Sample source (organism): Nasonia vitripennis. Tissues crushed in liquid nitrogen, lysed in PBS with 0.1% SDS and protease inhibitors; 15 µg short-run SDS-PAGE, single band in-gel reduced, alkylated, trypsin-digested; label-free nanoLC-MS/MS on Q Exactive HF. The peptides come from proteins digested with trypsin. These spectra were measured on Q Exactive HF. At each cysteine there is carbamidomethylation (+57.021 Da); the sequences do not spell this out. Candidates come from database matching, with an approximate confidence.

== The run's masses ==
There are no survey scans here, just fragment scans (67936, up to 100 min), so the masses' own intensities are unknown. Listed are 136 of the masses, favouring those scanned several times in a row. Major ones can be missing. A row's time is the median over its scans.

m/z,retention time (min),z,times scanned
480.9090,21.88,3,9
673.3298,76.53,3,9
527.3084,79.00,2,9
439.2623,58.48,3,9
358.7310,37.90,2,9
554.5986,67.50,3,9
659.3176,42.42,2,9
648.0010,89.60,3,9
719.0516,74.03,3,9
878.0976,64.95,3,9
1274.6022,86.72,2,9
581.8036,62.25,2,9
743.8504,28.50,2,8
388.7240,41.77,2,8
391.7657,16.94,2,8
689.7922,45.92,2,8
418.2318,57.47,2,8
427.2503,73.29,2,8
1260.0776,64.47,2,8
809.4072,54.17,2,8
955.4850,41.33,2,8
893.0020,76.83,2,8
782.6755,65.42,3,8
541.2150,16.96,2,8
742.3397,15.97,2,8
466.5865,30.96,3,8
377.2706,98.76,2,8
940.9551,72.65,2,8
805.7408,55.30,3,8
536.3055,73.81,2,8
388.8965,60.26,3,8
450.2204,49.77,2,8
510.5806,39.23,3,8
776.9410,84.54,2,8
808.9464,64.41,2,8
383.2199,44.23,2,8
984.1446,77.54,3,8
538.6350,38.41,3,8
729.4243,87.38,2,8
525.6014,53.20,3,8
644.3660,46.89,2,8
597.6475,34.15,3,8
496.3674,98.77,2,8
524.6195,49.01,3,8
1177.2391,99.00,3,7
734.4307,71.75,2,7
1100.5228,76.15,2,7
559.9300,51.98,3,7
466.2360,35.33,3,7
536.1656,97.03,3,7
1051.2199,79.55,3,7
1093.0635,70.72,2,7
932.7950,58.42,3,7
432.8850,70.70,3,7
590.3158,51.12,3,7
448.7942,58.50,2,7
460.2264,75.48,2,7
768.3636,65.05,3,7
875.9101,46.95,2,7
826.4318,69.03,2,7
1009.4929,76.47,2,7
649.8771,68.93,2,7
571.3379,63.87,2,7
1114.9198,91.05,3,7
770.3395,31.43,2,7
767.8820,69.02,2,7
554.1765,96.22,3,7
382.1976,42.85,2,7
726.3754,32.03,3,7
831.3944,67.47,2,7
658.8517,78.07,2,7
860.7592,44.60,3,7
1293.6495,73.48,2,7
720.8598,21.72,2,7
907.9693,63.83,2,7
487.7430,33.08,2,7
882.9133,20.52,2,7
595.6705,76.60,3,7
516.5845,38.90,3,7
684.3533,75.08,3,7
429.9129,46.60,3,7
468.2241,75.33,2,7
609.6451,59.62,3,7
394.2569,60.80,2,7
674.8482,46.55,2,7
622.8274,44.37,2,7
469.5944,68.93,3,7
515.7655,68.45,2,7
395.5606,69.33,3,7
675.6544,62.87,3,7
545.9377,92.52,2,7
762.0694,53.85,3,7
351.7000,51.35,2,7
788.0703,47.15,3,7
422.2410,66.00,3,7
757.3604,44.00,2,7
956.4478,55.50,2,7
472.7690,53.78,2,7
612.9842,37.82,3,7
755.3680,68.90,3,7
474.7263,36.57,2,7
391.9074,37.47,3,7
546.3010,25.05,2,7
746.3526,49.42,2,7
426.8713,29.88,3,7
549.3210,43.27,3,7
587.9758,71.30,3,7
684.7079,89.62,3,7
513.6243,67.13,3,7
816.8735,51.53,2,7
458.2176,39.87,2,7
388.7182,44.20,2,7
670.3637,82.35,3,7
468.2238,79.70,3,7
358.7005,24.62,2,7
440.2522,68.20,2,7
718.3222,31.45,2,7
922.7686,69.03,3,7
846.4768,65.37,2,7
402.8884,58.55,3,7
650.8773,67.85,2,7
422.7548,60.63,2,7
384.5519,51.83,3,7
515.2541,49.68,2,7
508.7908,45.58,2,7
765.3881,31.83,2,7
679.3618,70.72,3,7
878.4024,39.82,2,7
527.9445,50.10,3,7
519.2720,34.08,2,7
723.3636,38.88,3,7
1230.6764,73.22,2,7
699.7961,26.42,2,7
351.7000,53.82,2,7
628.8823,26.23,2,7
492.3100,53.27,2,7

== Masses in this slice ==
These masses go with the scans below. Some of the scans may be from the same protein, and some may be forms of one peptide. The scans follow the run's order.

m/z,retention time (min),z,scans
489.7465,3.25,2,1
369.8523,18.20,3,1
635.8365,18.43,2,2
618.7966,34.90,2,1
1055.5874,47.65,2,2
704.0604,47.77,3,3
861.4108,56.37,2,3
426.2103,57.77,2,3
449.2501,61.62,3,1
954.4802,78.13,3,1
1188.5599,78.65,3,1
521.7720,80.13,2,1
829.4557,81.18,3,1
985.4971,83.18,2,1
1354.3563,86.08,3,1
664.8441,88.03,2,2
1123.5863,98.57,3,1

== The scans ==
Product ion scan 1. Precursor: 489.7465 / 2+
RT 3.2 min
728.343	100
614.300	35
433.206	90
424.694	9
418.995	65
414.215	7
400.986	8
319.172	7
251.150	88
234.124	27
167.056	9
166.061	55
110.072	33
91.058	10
Candidate: IHNASHGSR (confidence 95%)
Protein: 5'-nucleotidase domain-containing protein 1 (A0A7M7H2G7)
Annotation:
319.172 y3
614.300 y6
728.343 y7
433.206 y8²⁺
251.150 b2
424.694 y8-NH3²⁺
110.072 Imm-H

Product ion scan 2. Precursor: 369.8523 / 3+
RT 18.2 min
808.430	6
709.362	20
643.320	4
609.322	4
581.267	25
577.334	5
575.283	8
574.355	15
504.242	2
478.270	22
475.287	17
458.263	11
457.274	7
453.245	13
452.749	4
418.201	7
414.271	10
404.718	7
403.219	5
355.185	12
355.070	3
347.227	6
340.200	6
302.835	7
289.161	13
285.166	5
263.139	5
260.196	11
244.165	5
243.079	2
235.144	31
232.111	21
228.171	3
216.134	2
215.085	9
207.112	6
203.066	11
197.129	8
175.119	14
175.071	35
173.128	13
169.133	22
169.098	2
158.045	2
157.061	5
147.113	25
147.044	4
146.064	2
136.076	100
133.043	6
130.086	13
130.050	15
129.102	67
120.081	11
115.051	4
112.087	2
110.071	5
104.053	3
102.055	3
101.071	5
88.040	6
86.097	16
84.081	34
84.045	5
Candidate: DSPVKYEGGR (confidence 99%)
Protein: Protein disulfide-isomerase (A0A7M7G183)
Annotation:
175.119 y1
289.161 y3
418.201 y4
581.267 y5
709.362 y6
355.185 y6²⁺
808.430 y7
404.718 y7²⁺
453.245 y8²⁺
203.066 b2
88.040 a1
175.071 a2
84.045 Imm-E-H2O
84.081 Imm-K-NH3
102.055 Imm-E
112.087 Imm-R-NH3
136.076 Imm-Y

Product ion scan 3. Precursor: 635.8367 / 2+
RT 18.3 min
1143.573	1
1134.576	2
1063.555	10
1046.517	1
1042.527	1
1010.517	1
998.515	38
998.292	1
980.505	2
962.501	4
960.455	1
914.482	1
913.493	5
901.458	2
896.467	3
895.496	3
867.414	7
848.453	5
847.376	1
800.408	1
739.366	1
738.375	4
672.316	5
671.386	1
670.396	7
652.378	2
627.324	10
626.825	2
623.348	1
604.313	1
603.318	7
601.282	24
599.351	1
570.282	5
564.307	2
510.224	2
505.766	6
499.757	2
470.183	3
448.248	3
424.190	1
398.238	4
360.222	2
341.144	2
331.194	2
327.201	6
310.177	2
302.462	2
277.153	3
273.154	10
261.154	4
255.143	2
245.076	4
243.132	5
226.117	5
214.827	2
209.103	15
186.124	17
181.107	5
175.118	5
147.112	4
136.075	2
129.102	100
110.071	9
Candidate: SGKPTKAPQDEL (confidence 99%)
Protein: Protein disulfide-isomerase (A0A7M7G183)
Annotation:
601.282 y5
672.316 y6
800.408 y7
901.458 y8
998.515 y9
499.757 y9²⁺
273.154 b3
599.351 b6
670.396 b7
895.496 b9
448.248 b9²⁺
1010.517 b10
505.766 b10²⁺
570.282 b11²⁺
243.132 y2-H2O
980.505 y9-H2O
255.143 b3-H2O
652.378 b7-H2O
626.825 parent-H2O²⁺
627.324 parent-NH3²⁺
327.201 internal KPT
341.144 internal PQD
398.238 internal PTKA
470.183 internal PQDE
623.348 internal PTKAPQ
Another precursor seems to contribute: HATNPLKGYDR, charge 2, m/z 636.33; its peaks: y1 175.118, b2 209.103, b4 424.190, y4 510.224, y7 848.453, y8 962.501, y9 1063.555

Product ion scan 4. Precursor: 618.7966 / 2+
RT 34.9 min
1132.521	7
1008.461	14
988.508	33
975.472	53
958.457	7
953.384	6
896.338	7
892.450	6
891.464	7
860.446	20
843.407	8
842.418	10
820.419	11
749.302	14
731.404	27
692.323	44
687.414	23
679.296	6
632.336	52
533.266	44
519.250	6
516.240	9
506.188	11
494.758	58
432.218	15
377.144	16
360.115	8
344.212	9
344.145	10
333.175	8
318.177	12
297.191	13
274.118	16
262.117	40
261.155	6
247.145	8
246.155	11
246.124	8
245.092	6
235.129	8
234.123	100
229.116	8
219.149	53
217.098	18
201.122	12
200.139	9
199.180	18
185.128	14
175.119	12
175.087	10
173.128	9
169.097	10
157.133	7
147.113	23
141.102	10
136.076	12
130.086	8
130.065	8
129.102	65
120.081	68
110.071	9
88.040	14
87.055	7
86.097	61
Candidate: NFDEVVTNNGK (confidence 99%)
Protein: Protein disulfide-isomerase (A0A7M7G183)
Annotation:
147.113 y1
318.177 y3
432.218 y4
533.266 y5
632.336 y6
731.404 y7
860.446 y8
975.472 y9
262.117 b2
377.144 b3
506.188 b4
129.102 y1-H2O
130.086 y1-NH3
516.240 y5-NH3
958.457 y9-NH3
245.092 b2-NH3
360.115 b3-NH3
87.055 a1
234.123 a2
173.128 internal VT-CO
201.122 internal VT
229.116 internal EV
344.145 internal DEV
88.040 Imm-D
120.081 Imm-F
Another precursor seems to contribute: FVPAKPFDADK, charge 2, m/z 617.83; its peaks: b2 247.145, y3 333.175, y6 692.323, y7 820.419, y9 988.508

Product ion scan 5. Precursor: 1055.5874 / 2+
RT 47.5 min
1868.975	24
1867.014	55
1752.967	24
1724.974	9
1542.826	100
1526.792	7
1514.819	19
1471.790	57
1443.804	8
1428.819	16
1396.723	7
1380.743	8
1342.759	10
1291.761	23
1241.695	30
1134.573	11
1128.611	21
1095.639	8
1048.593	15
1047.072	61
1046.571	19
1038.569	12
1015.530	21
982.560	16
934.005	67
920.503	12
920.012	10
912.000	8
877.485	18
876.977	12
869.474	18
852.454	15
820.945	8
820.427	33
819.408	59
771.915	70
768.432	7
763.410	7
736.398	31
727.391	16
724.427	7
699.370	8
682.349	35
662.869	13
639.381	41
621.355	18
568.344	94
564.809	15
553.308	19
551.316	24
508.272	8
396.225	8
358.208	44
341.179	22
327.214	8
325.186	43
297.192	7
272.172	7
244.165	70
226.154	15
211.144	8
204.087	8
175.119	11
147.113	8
Candidate: QRGELAITLLVHYKDEPK (confidence 90%)
Protein: SWIM-type domain-containing protein (A0A7M7QQQ2)
Annotation:
147.113 y1
244.165 y2
1015.530 y8
1128.611 y9
564.809 y9²⁺
1241.695 y10
621.355 y10²⁺
1342.759 y11
768.432 b7
869.474 b8
982.560 b9
1095.639 b10
1867.014 b16
934.005 b16²⁺
226.154 y2-H2O
662.869 y11-H2O²⁺
852.454 b8-NH3
1046.571 parent-H2O²⁺
1047.072 parent-NH3²⁺

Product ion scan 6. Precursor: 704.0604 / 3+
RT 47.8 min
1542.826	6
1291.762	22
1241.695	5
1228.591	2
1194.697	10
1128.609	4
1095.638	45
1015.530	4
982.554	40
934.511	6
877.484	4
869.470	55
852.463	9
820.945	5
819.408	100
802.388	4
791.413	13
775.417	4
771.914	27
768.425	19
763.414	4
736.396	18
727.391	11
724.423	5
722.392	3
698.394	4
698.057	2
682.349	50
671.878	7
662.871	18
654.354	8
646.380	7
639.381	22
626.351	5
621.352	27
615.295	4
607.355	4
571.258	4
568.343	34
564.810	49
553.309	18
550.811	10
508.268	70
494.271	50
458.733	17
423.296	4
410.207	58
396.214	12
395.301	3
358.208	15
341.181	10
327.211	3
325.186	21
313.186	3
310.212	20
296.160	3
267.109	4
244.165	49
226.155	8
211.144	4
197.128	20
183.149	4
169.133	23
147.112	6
Same neutral mass as scan 5, in a different charge state and at about the same time. Shared peaks include scan 5's b10, y1, y2, y8, y9, y9²⁺, y10 and y10²⁺.
Candidate: QRGELAITLLVHYKDEPK (confidence 90%)
Protein: SWIM-type domain-containing protein (A0A7M7QQQ2)
Annotation:
147.112 y1
244.165 y2
458.733 y7²⁺
1015.530 y8
508.268 y8²⁺
1128.609 y9
564.810 y9²⁺
1241.695 y10
621.352 y10²⁺
671.878 y11²⁺
768.425 b7
869.470 b8
982.554 b9
1095.638 b10
1194.697 b11
226.155 y2-H2O
662.871 y11-H2O²⁺
852.463 b8-NH3
698.057 parent-H2O³⁺
698.394 parent-NH3³⁺

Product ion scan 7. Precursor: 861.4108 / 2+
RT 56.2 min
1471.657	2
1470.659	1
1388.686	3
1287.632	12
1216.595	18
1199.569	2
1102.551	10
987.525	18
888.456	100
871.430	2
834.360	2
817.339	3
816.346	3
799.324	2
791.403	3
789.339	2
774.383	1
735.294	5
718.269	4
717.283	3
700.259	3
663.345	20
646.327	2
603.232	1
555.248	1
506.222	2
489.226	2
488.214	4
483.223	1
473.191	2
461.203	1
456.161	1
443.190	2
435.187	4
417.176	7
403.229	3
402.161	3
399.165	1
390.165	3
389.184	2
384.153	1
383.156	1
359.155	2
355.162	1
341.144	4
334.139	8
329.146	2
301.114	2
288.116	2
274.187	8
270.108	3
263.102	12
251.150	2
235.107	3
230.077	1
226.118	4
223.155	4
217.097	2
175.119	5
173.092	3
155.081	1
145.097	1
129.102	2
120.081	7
Candidate: FDATANDVPQPYEVR (confidence 99%)
Protein: Protein disulfide-isomerase (A0A7M7G183)
Annotation:
175.119 y1
274.187 y2
403.229 y3
663.345 y5
791.403 y6
888.456 y7
987.525 y8
1102.551 y9
1216.595 y10
1287.632 y11
1388.686 y12
263.102 b2
334.139 b3
435.187 b4
506.222 b5
735.294 b7
834.360 b8
774.383 y6-NH3
871.430 y7-NH3
1199.569 y10-NH3
417.176 b4-H2O
488.214 b5-H2O
717.283 b7-H2O
718.269 b7-NH3
816.346 b8-H2O
817.339 b8-NH3
235.107 a2
145.097 internal AT-CO
155.081 internal AT-H2O
173.092 internal AT
226.118 internal PQ
230.077 internal ND
270.108 internal DAT-H2O
288.116 internal DAT
301.114 internal AND
329.146 internal NDV
359.155 internal DATA
389.184 internal QPY
390.165 internal PYE
402.161 internal TAND
120.081 Imm-F

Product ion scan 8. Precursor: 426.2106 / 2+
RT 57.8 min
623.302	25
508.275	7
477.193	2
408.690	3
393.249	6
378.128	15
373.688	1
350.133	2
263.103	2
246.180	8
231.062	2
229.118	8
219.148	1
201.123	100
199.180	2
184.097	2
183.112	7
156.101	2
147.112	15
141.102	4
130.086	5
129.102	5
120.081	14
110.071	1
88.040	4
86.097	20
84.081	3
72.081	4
Candidate: DLDDFVK (confidence 99%)
Protein: Protein disulfide-isomerase (A0A7M7G183)
Annotation:
147.112 y1
246.180 y2
393.249 y3
508.275 y4
623.302 y5
229.118 b2
129.102 y1-H2O
130.086 y1-NH3
88.040 a1
201.123 a2
231.062 internal DD
263.103 internal DF
378.128 internal DDF
477.193 internal DDFV
72.081 Imm-V
84.081 Imm-K-NH3
86.097 Imm-L/I
120.081 Imm-F

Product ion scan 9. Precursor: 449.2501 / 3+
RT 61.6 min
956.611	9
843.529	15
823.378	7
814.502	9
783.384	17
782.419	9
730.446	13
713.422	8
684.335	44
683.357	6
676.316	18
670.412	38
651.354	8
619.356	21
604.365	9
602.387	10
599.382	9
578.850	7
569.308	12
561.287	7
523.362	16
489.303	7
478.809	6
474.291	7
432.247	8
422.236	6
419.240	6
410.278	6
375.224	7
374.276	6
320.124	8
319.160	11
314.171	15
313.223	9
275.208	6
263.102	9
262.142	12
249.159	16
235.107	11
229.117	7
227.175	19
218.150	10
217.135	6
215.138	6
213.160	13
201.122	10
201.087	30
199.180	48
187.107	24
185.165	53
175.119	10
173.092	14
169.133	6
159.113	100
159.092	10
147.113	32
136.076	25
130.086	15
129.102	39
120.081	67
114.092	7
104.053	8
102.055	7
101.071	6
Candidate: KLAPIFDELGDK (confidence 99%)
Protein: Protein disulfide-isomerase (A0A7M7G183)
Annotation:
147.113 y1
262.142 y2
319.160 y3
432.247 y4
561.287 y5
676.316 y6
823.378 y7
313.223 b3
410.278 b4
523.362 b5
129.102 y1-H2O
130.086 y1-NH3
102.055 Imm-E
120.081 Imm-F
Another precursor seems to contribute: SVAELLQLDVKK, charge 3, m/z 448.27; its peaks: b2 187.107, y2 275.208, y3 374.276, y4 489.303, y5 602.387, y6 730.446, y7 843.529, y8 956.611

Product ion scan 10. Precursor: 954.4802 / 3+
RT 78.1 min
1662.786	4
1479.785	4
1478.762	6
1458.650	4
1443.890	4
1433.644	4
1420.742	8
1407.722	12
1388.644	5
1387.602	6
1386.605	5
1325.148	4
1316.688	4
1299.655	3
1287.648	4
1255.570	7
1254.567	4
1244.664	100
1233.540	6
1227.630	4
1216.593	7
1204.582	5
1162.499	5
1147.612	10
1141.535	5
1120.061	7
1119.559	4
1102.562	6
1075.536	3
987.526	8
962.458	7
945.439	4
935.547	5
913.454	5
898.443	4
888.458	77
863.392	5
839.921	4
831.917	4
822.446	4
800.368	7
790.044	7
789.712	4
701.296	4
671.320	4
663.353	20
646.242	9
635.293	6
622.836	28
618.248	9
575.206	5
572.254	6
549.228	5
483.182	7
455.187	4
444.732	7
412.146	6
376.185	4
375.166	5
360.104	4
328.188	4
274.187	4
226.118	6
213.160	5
Against scan 7, the neutral mass is about 1139.61 Da heavier. Shared peaks include that scan's y2, y5, y7, y8, y9, y10 and y11.
Candidate: LVDEDVEIVKFDATANDVPQPYEVR (confidence 99%)
Protein: Protein disulfide-isomerase (A0A7M7G183)
Annotation:
274.187 y2
663.353 y5
888.458 y7
444.732 y7²⁺
987.526 y8
1102.562 y9
1216.593 y10
1287.648 y11
1325.148 y23²⁺
213.160 b2
328.188 b3
572.254 b5
671.320 b6
800.368 b7
913.454 b8
360.104 internal DED

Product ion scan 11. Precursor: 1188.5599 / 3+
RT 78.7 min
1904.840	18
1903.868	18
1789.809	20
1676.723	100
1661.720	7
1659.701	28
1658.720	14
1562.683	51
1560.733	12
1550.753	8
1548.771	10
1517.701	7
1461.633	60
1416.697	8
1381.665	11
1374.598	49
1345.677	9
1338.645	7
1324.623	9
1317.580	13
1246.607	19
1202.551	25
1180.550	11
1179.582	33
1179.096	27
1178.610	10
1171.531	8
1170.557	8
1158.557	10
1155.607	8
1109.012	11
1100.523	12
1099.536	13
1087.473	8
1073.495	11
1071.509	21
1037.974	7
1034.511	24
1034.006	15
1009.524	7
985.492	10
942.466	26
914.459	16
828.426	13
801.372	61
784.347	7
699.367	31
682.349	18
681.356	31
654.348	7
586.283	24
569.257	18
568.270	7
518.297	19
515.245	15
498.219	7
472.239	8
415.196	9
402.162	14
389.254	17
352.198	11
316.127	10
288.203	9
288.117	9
Candidate: no reliable match
Seems to contain ions of: AITGENINTSGDMENFYETLR, charge 2, m/z 1188.04; its peaks: y2 288.203, y3 389.254, b5 472.239, y4 518.297, b6 586.283, y5 681.356, b7 699.367, y6 828.426, b9 914.459, y7 942.466, y8 1071.509, y9 1202.551, y10 1317.580, y11 1374.598, y12 1461.633, y13 1562.683, y14 1676.723, y15 1789.809

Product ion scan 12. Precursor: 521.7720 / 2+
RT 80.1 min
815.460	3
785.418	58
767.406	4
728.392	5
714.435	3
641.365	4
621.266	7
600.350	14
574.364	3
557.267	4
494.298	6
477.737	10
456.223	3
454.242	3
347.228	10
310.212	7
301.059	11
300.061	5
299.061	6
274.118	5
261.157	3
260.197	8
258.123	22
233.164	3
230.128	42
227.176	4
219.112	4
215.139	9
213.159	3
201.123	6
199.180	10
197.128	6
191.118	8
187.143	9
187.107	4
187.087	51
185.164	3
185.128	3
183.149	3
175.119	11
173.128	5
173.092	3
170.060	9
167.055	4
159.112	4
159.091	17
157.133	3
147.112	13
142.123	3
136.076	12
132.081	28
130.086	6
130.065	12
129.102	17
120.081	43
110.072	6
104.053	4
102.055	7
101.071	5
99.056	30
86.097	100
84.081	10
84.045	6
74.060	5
Candidate: AWGSFFSLK (confidence 99%)
Protein: 5'-nucleotidase domain-containing protein 1 (A0A7M7H2G7)
Annotation:
147.112 y1
260.197 y2
347.228 y3
494.298 y4
641.365 y5
728.392 y6
785.418 y7
258.123 b2
129.102 y1-H2O
130.086 y1-NH3
767.406 y7-H2O
477.737 y8-NH3²⁺
230.128 a2
173.128 internal SL-CO
201.123 internal SL
84.081 Imm-K-NH3
86.097 Imm-L/I
120.081 Imm-F
159.091 Imm-W

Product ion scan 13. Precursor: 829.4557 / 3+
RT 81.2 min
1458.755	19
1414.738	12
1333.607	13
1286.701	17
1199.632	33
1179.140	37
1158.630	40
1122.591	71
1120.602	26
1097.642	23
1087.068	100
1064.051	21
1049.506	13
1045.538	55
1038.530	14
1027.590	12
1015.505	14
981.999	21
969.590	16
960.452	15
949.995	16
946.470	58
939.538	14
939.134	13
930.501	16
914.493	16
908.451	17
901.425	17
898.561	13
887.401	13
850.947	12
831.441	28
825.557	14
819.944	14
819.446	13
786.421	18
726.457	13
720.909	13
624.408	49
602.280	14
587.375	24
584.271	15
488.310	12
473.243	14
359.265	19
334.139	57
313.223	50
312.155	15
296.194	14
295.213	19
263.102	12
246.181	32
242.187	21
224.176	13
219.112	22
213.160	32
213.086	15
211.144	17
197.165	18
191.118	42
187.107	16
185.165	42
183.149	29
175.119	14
Candidate: KLAPIFDELGDKLVDEDVEIVK with an M+1 precursor (confidence 99%)
Protein: Protein disulfide-isomerase (A0A7M7G183)
Annotation:
246.181 y2
359.265 y3
488.310 y4
587.375 y5
831.441 y7
946.470 y8
1045.538 y9
1158.630 y10
1286.701 y11
1458.755 y13
786.421 y14²⁺
850.947 y15²⁺
908.451 y16²⁺
981.999 y17²⁺
1038.530 y18²⁺
1087.068 y19²⁺
1122.591 y20²⁺
1179.140 y21²⁺
242.187 b2
313.223 b3
914.493 b8
1027.590 b9
1199.632 b11
720.909 b13²⁺
949.995 b17²⁺
1064.051 b19²⁺
1120.602 b20²⁺
224.176 b2-H2O
295.213 b3-H2O
296.194 b3-NH3
819.446 b15-NH3²⁺
183.149 internal PI-CO
185.165 internal LV-CO
211.144 internal PI
213.160 internal LV
263.102 internal FD
602.280 internal PIFDE
819.944 b15-NH3²⁺ M+1

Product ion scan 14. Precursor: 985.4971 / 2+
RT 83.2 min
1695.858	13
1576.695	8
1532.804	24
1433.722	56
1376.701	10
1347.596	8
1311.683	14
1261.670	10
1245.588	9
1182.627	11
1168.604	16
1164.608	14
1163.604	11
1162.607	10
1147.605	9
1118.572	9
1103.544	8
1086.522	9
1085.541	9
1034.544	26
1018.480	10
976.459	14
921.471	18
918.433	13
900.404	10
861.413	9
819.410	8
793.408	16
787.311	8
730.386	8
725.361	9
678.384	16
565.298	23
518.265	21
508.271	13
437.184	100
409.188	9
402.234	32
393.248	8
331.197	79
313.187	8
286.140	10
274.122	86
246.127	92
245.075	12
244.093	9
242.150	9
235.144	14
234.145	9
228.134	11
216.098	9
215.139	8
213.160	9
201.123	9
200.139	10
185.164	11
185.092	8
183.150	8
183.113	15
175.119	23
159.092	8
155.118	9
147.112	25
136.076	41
Candidate: CLYVGDNLLQDIYAPSK with an M+1 precursor (confidence 99%)
Protein: 5'-nucleotidase domain-containing protein 1 (A0A7M7H2G7)
Annotation:
147.112 y1
234.145 y2
331.197 y3
402.234 y4
565.298 y5
678.384 y6
793.408 y7
921.471 y8
1034.544 y9
1261.670 y11
1376.701 y12
1433.722 y13
1532.804 y14
1695.858 y15
274.122 b2
437.184 b3
313.187 y3-H2O
246.127 a2
409.188 a3
185.092 internal PS
200.139 internal NL-CO
216.098 internal QD-CO
228.134 internal NL
242.150 internal LQ
244.093 internal QD
136.076 Imm-Y

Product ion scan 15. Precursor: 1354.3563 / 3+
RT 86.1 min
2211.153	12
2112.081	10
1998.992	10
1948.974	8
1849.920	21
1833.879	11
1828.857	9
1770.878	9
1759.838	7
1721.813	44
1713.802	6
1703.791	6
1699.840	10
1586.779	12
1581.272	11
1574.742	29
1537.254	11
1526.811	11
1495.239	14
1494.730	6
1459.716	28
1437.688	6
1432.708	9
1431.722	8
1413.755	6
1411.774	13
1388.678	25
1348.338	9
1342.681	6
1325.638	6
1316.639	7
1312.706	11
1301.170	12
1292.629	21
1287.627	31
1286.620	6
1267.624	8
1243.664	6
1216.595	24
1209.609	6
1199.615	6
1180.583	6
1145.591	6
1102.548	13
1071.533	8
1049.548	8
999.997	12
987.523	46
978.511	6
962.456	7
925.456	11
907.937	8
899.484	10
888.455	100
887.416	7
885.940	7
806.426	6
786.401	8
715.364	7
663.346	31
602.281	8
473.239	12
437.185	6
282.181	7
Candidate: LAPIFDELGDKLVDEDVEIVKFDATANDVPQPYEVR with an M+1 precursor (confidence 99%)
Protein: Protein disulfide-isomerase (A0A7M7G183)
Annotation:
663.346 y5
888.455 y7
987.523 y8
1102.548 y9
1216.595 y10
1287.627 y11
1388.678 y12
1459.716 y13
1574.742 y14
1721.813 y15
1849.920 y16
925.456 y16²⁺
1948.974 y17
1145.591 y20²⁺
1267.624 y22²⁺
1581.272 y28²⁺
1759.838 y31²⁺
282.181 b3
786.401 b7
899.484 b8
1071.533 b10
1199.615 b11
1312.706 b12
1411.774 b13
1526.811 b14
1770.878 b16
885.940 b16²⁺
1998.992 b18
999.997 b18²⁺
2112.081 b19
2211.153 b20
1243.664 b22²⁺
1301.170 b23²⁺
1537.254 b28²⁺
1586.779 b29²⁺
1703.791 y15-H2O
1348.338 parent-NH3³⁺
473.239 internal PIFD
602.281 internal PIFDE
715.364 internal PIFDEL

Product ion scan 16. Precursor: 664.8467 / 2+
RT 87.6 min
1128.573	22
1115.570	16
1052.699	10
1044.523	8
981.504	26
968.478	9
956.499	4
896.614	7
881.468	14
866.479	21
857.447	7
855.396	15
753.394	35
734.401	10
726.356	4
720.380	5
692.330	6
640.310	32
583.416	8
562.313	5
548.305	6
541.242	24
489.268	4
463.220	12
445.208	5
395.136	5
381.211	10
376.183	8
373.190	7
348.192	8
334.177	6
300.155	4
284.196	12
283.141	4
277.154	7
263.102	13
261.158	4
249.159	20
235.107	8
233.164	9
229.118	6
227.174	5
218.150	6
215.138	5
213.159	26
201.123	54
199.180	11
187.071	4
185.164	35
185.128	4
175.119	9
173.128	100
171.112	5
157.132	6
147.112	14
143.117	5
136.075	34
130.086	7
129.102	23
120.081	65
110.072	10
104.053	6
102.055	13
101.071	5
Candidate: SLFDIIVCYAK (confidence 99%)
Protein: 5'-nucleotidase domain-containing protein 1 (A0A7M7H2G7)
Annotation:
147.112 y1
218.150 y2
381.211 y3
541.242 y4
640.310 y5
753.394 y6
866.479 y7
981.504 y8
1128.573 y9
201.123 b2
348.192 b3
463.220 b4
129.102 y1-H2O
130.086 y1-NH3
445.208 b4-H2O
173.128 a2
185.164 internal IV-CO
199.180 internal II-CO
213.159 internal IV
227.174 internal II
229.118 internal DI
233.164 internal LF-CO
235.107 internal YA
261.158 internal LF
263.102 internal FD
373.190 internal IVC
376.183 internal LFD
395.136 internal CYA
489.268 internal LFDI
120.081 Imm-F
136.075 Imm-Y
Another precursor seems to contribute: YIGVSILPLLIK, charge 2, m/z 664.93; its peaks: b2 277.154, b3 334.177, y5 583.416, y8 896.614, y10 1052.699

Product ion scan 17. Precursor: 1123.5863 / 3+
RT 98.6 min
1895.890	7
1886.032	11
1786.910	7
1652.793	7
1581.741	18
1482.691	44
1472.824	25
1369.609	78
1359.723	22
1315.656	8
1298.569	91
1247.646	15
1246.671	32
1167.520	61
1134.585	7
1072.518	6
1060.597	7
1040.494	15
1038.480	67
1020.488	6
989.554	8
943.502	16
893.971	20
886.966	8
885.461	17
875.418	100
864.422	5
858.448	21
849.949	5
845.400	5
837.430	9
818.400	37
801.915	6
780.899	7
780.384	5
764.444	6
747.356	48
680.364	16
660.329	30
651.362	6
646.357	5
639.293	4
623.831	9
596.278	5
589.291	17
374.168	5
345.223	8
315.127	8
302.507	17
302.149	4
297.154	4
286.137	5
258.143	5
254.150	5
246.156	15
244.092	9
Candidate: unknown
Seems to contain ions of: ILGVHMIGPAAGELINEAVLAMEYGASAEDVAR, charge 3, m/z 1123.24; its peaks: y2 246.156, y3 345.223, y5 589.291, b6 651.362, y6 660.329, b7 764.444, y8 818.400, y9 875.418, b10 989.554, y10 1038.480, b11 1060.597, y11 1167.520, y12 1298.569, y13 1369.609, b15 1472.824, y14 1482.691, y16 1652.793, b19 1886.032, y18 1895.890

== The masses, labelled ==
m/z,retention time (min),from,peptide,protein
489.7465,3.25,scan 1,IHNASHGSR,5'-nucleotidase domain-containing protein 1 (A0A7M7H2G7)
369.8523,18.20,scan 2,DSPVKYEGGR,Protein disulfide-isomerase (A0A7M7G183)
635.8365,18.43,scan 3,SGKPTKAPQDEL,Protein disulfide-isomerase (A0A7M7G183)
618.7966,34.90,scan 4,NFDEVVTNNGK,Protein disulfide-isomerase (A0A7M7G183)
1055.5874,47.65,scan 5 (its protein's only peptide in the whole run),QRGELAITLLVHYKDEPK,SWIM-type domain-containing protein (A0A7M7QQQ2) (rests on one peptide)
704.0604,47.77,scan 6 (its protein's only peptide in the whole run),QRGELAITLLVHYKDEPK,SWIM-type domain-containing protein (A0A7M7QQQ2) (rests on one peptide)
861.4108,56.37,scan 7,FDATANDVPQPYEVR,Protein disulfide-isomerase (A0A7M7G183)
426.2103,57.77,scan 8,DLDDFVK,Protein disulfide-isomerase (A0A7M7G183)
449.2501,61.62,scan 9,KLAPIFDELGDK,Protein disulfide-isomerase (A0A7M7G183)
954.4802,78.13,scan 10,LVDEDVEIVKFDATANDVPQPYEVR,Protein disulfide-isomerase (A0A7M7G183)
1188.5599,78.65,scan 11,no label,-
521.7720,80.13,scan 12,AWGSFFSLK,5'-nucleotidase domain-containing protein 1 (A0A7M7H2G7)
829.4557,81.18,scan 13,KLAPIFDELGDKLVDEDVEIVK with an M+1 precursor,Protein disulfide-isomerase (A0A7M7G183)
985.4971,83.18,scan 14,CLYVGDNLLQDIYAPSK with an M+1 precursor,5'-nucleotidase domain-containing protein 1 (A0A7M7H2G7)
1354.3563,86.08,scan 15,LAPIFDELGDKLVDEDVEIVKFDATANDVPQPYEVR with an M+1 precursor,Protein disulfide-isomerase (A0A7M7G183)
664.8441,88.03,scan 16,SLFDIIVCYAK,5'-nucleotidase domain-containing protein 1 (A0A7M7H2G7)
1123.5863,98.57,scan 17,no label,-

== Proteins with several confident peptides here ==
- Scans 1, 12, 14 and 16: 4 peptides of 5'-nucleotidase domain-containing protein 1 (A0A7M7H2G7). These scans cover residues 144-152, 306-316, 373-389 and 424-432 of its 495 residues.
- Scans 2, 3, 4, 7, 8, 9, 10, 13 and 15: 9 peptides of Protein disulfide-isomerase (A0A7M7G183). These scans cover residues 379-389, 405-441, 455-471 and 487-498 of its 498 residues.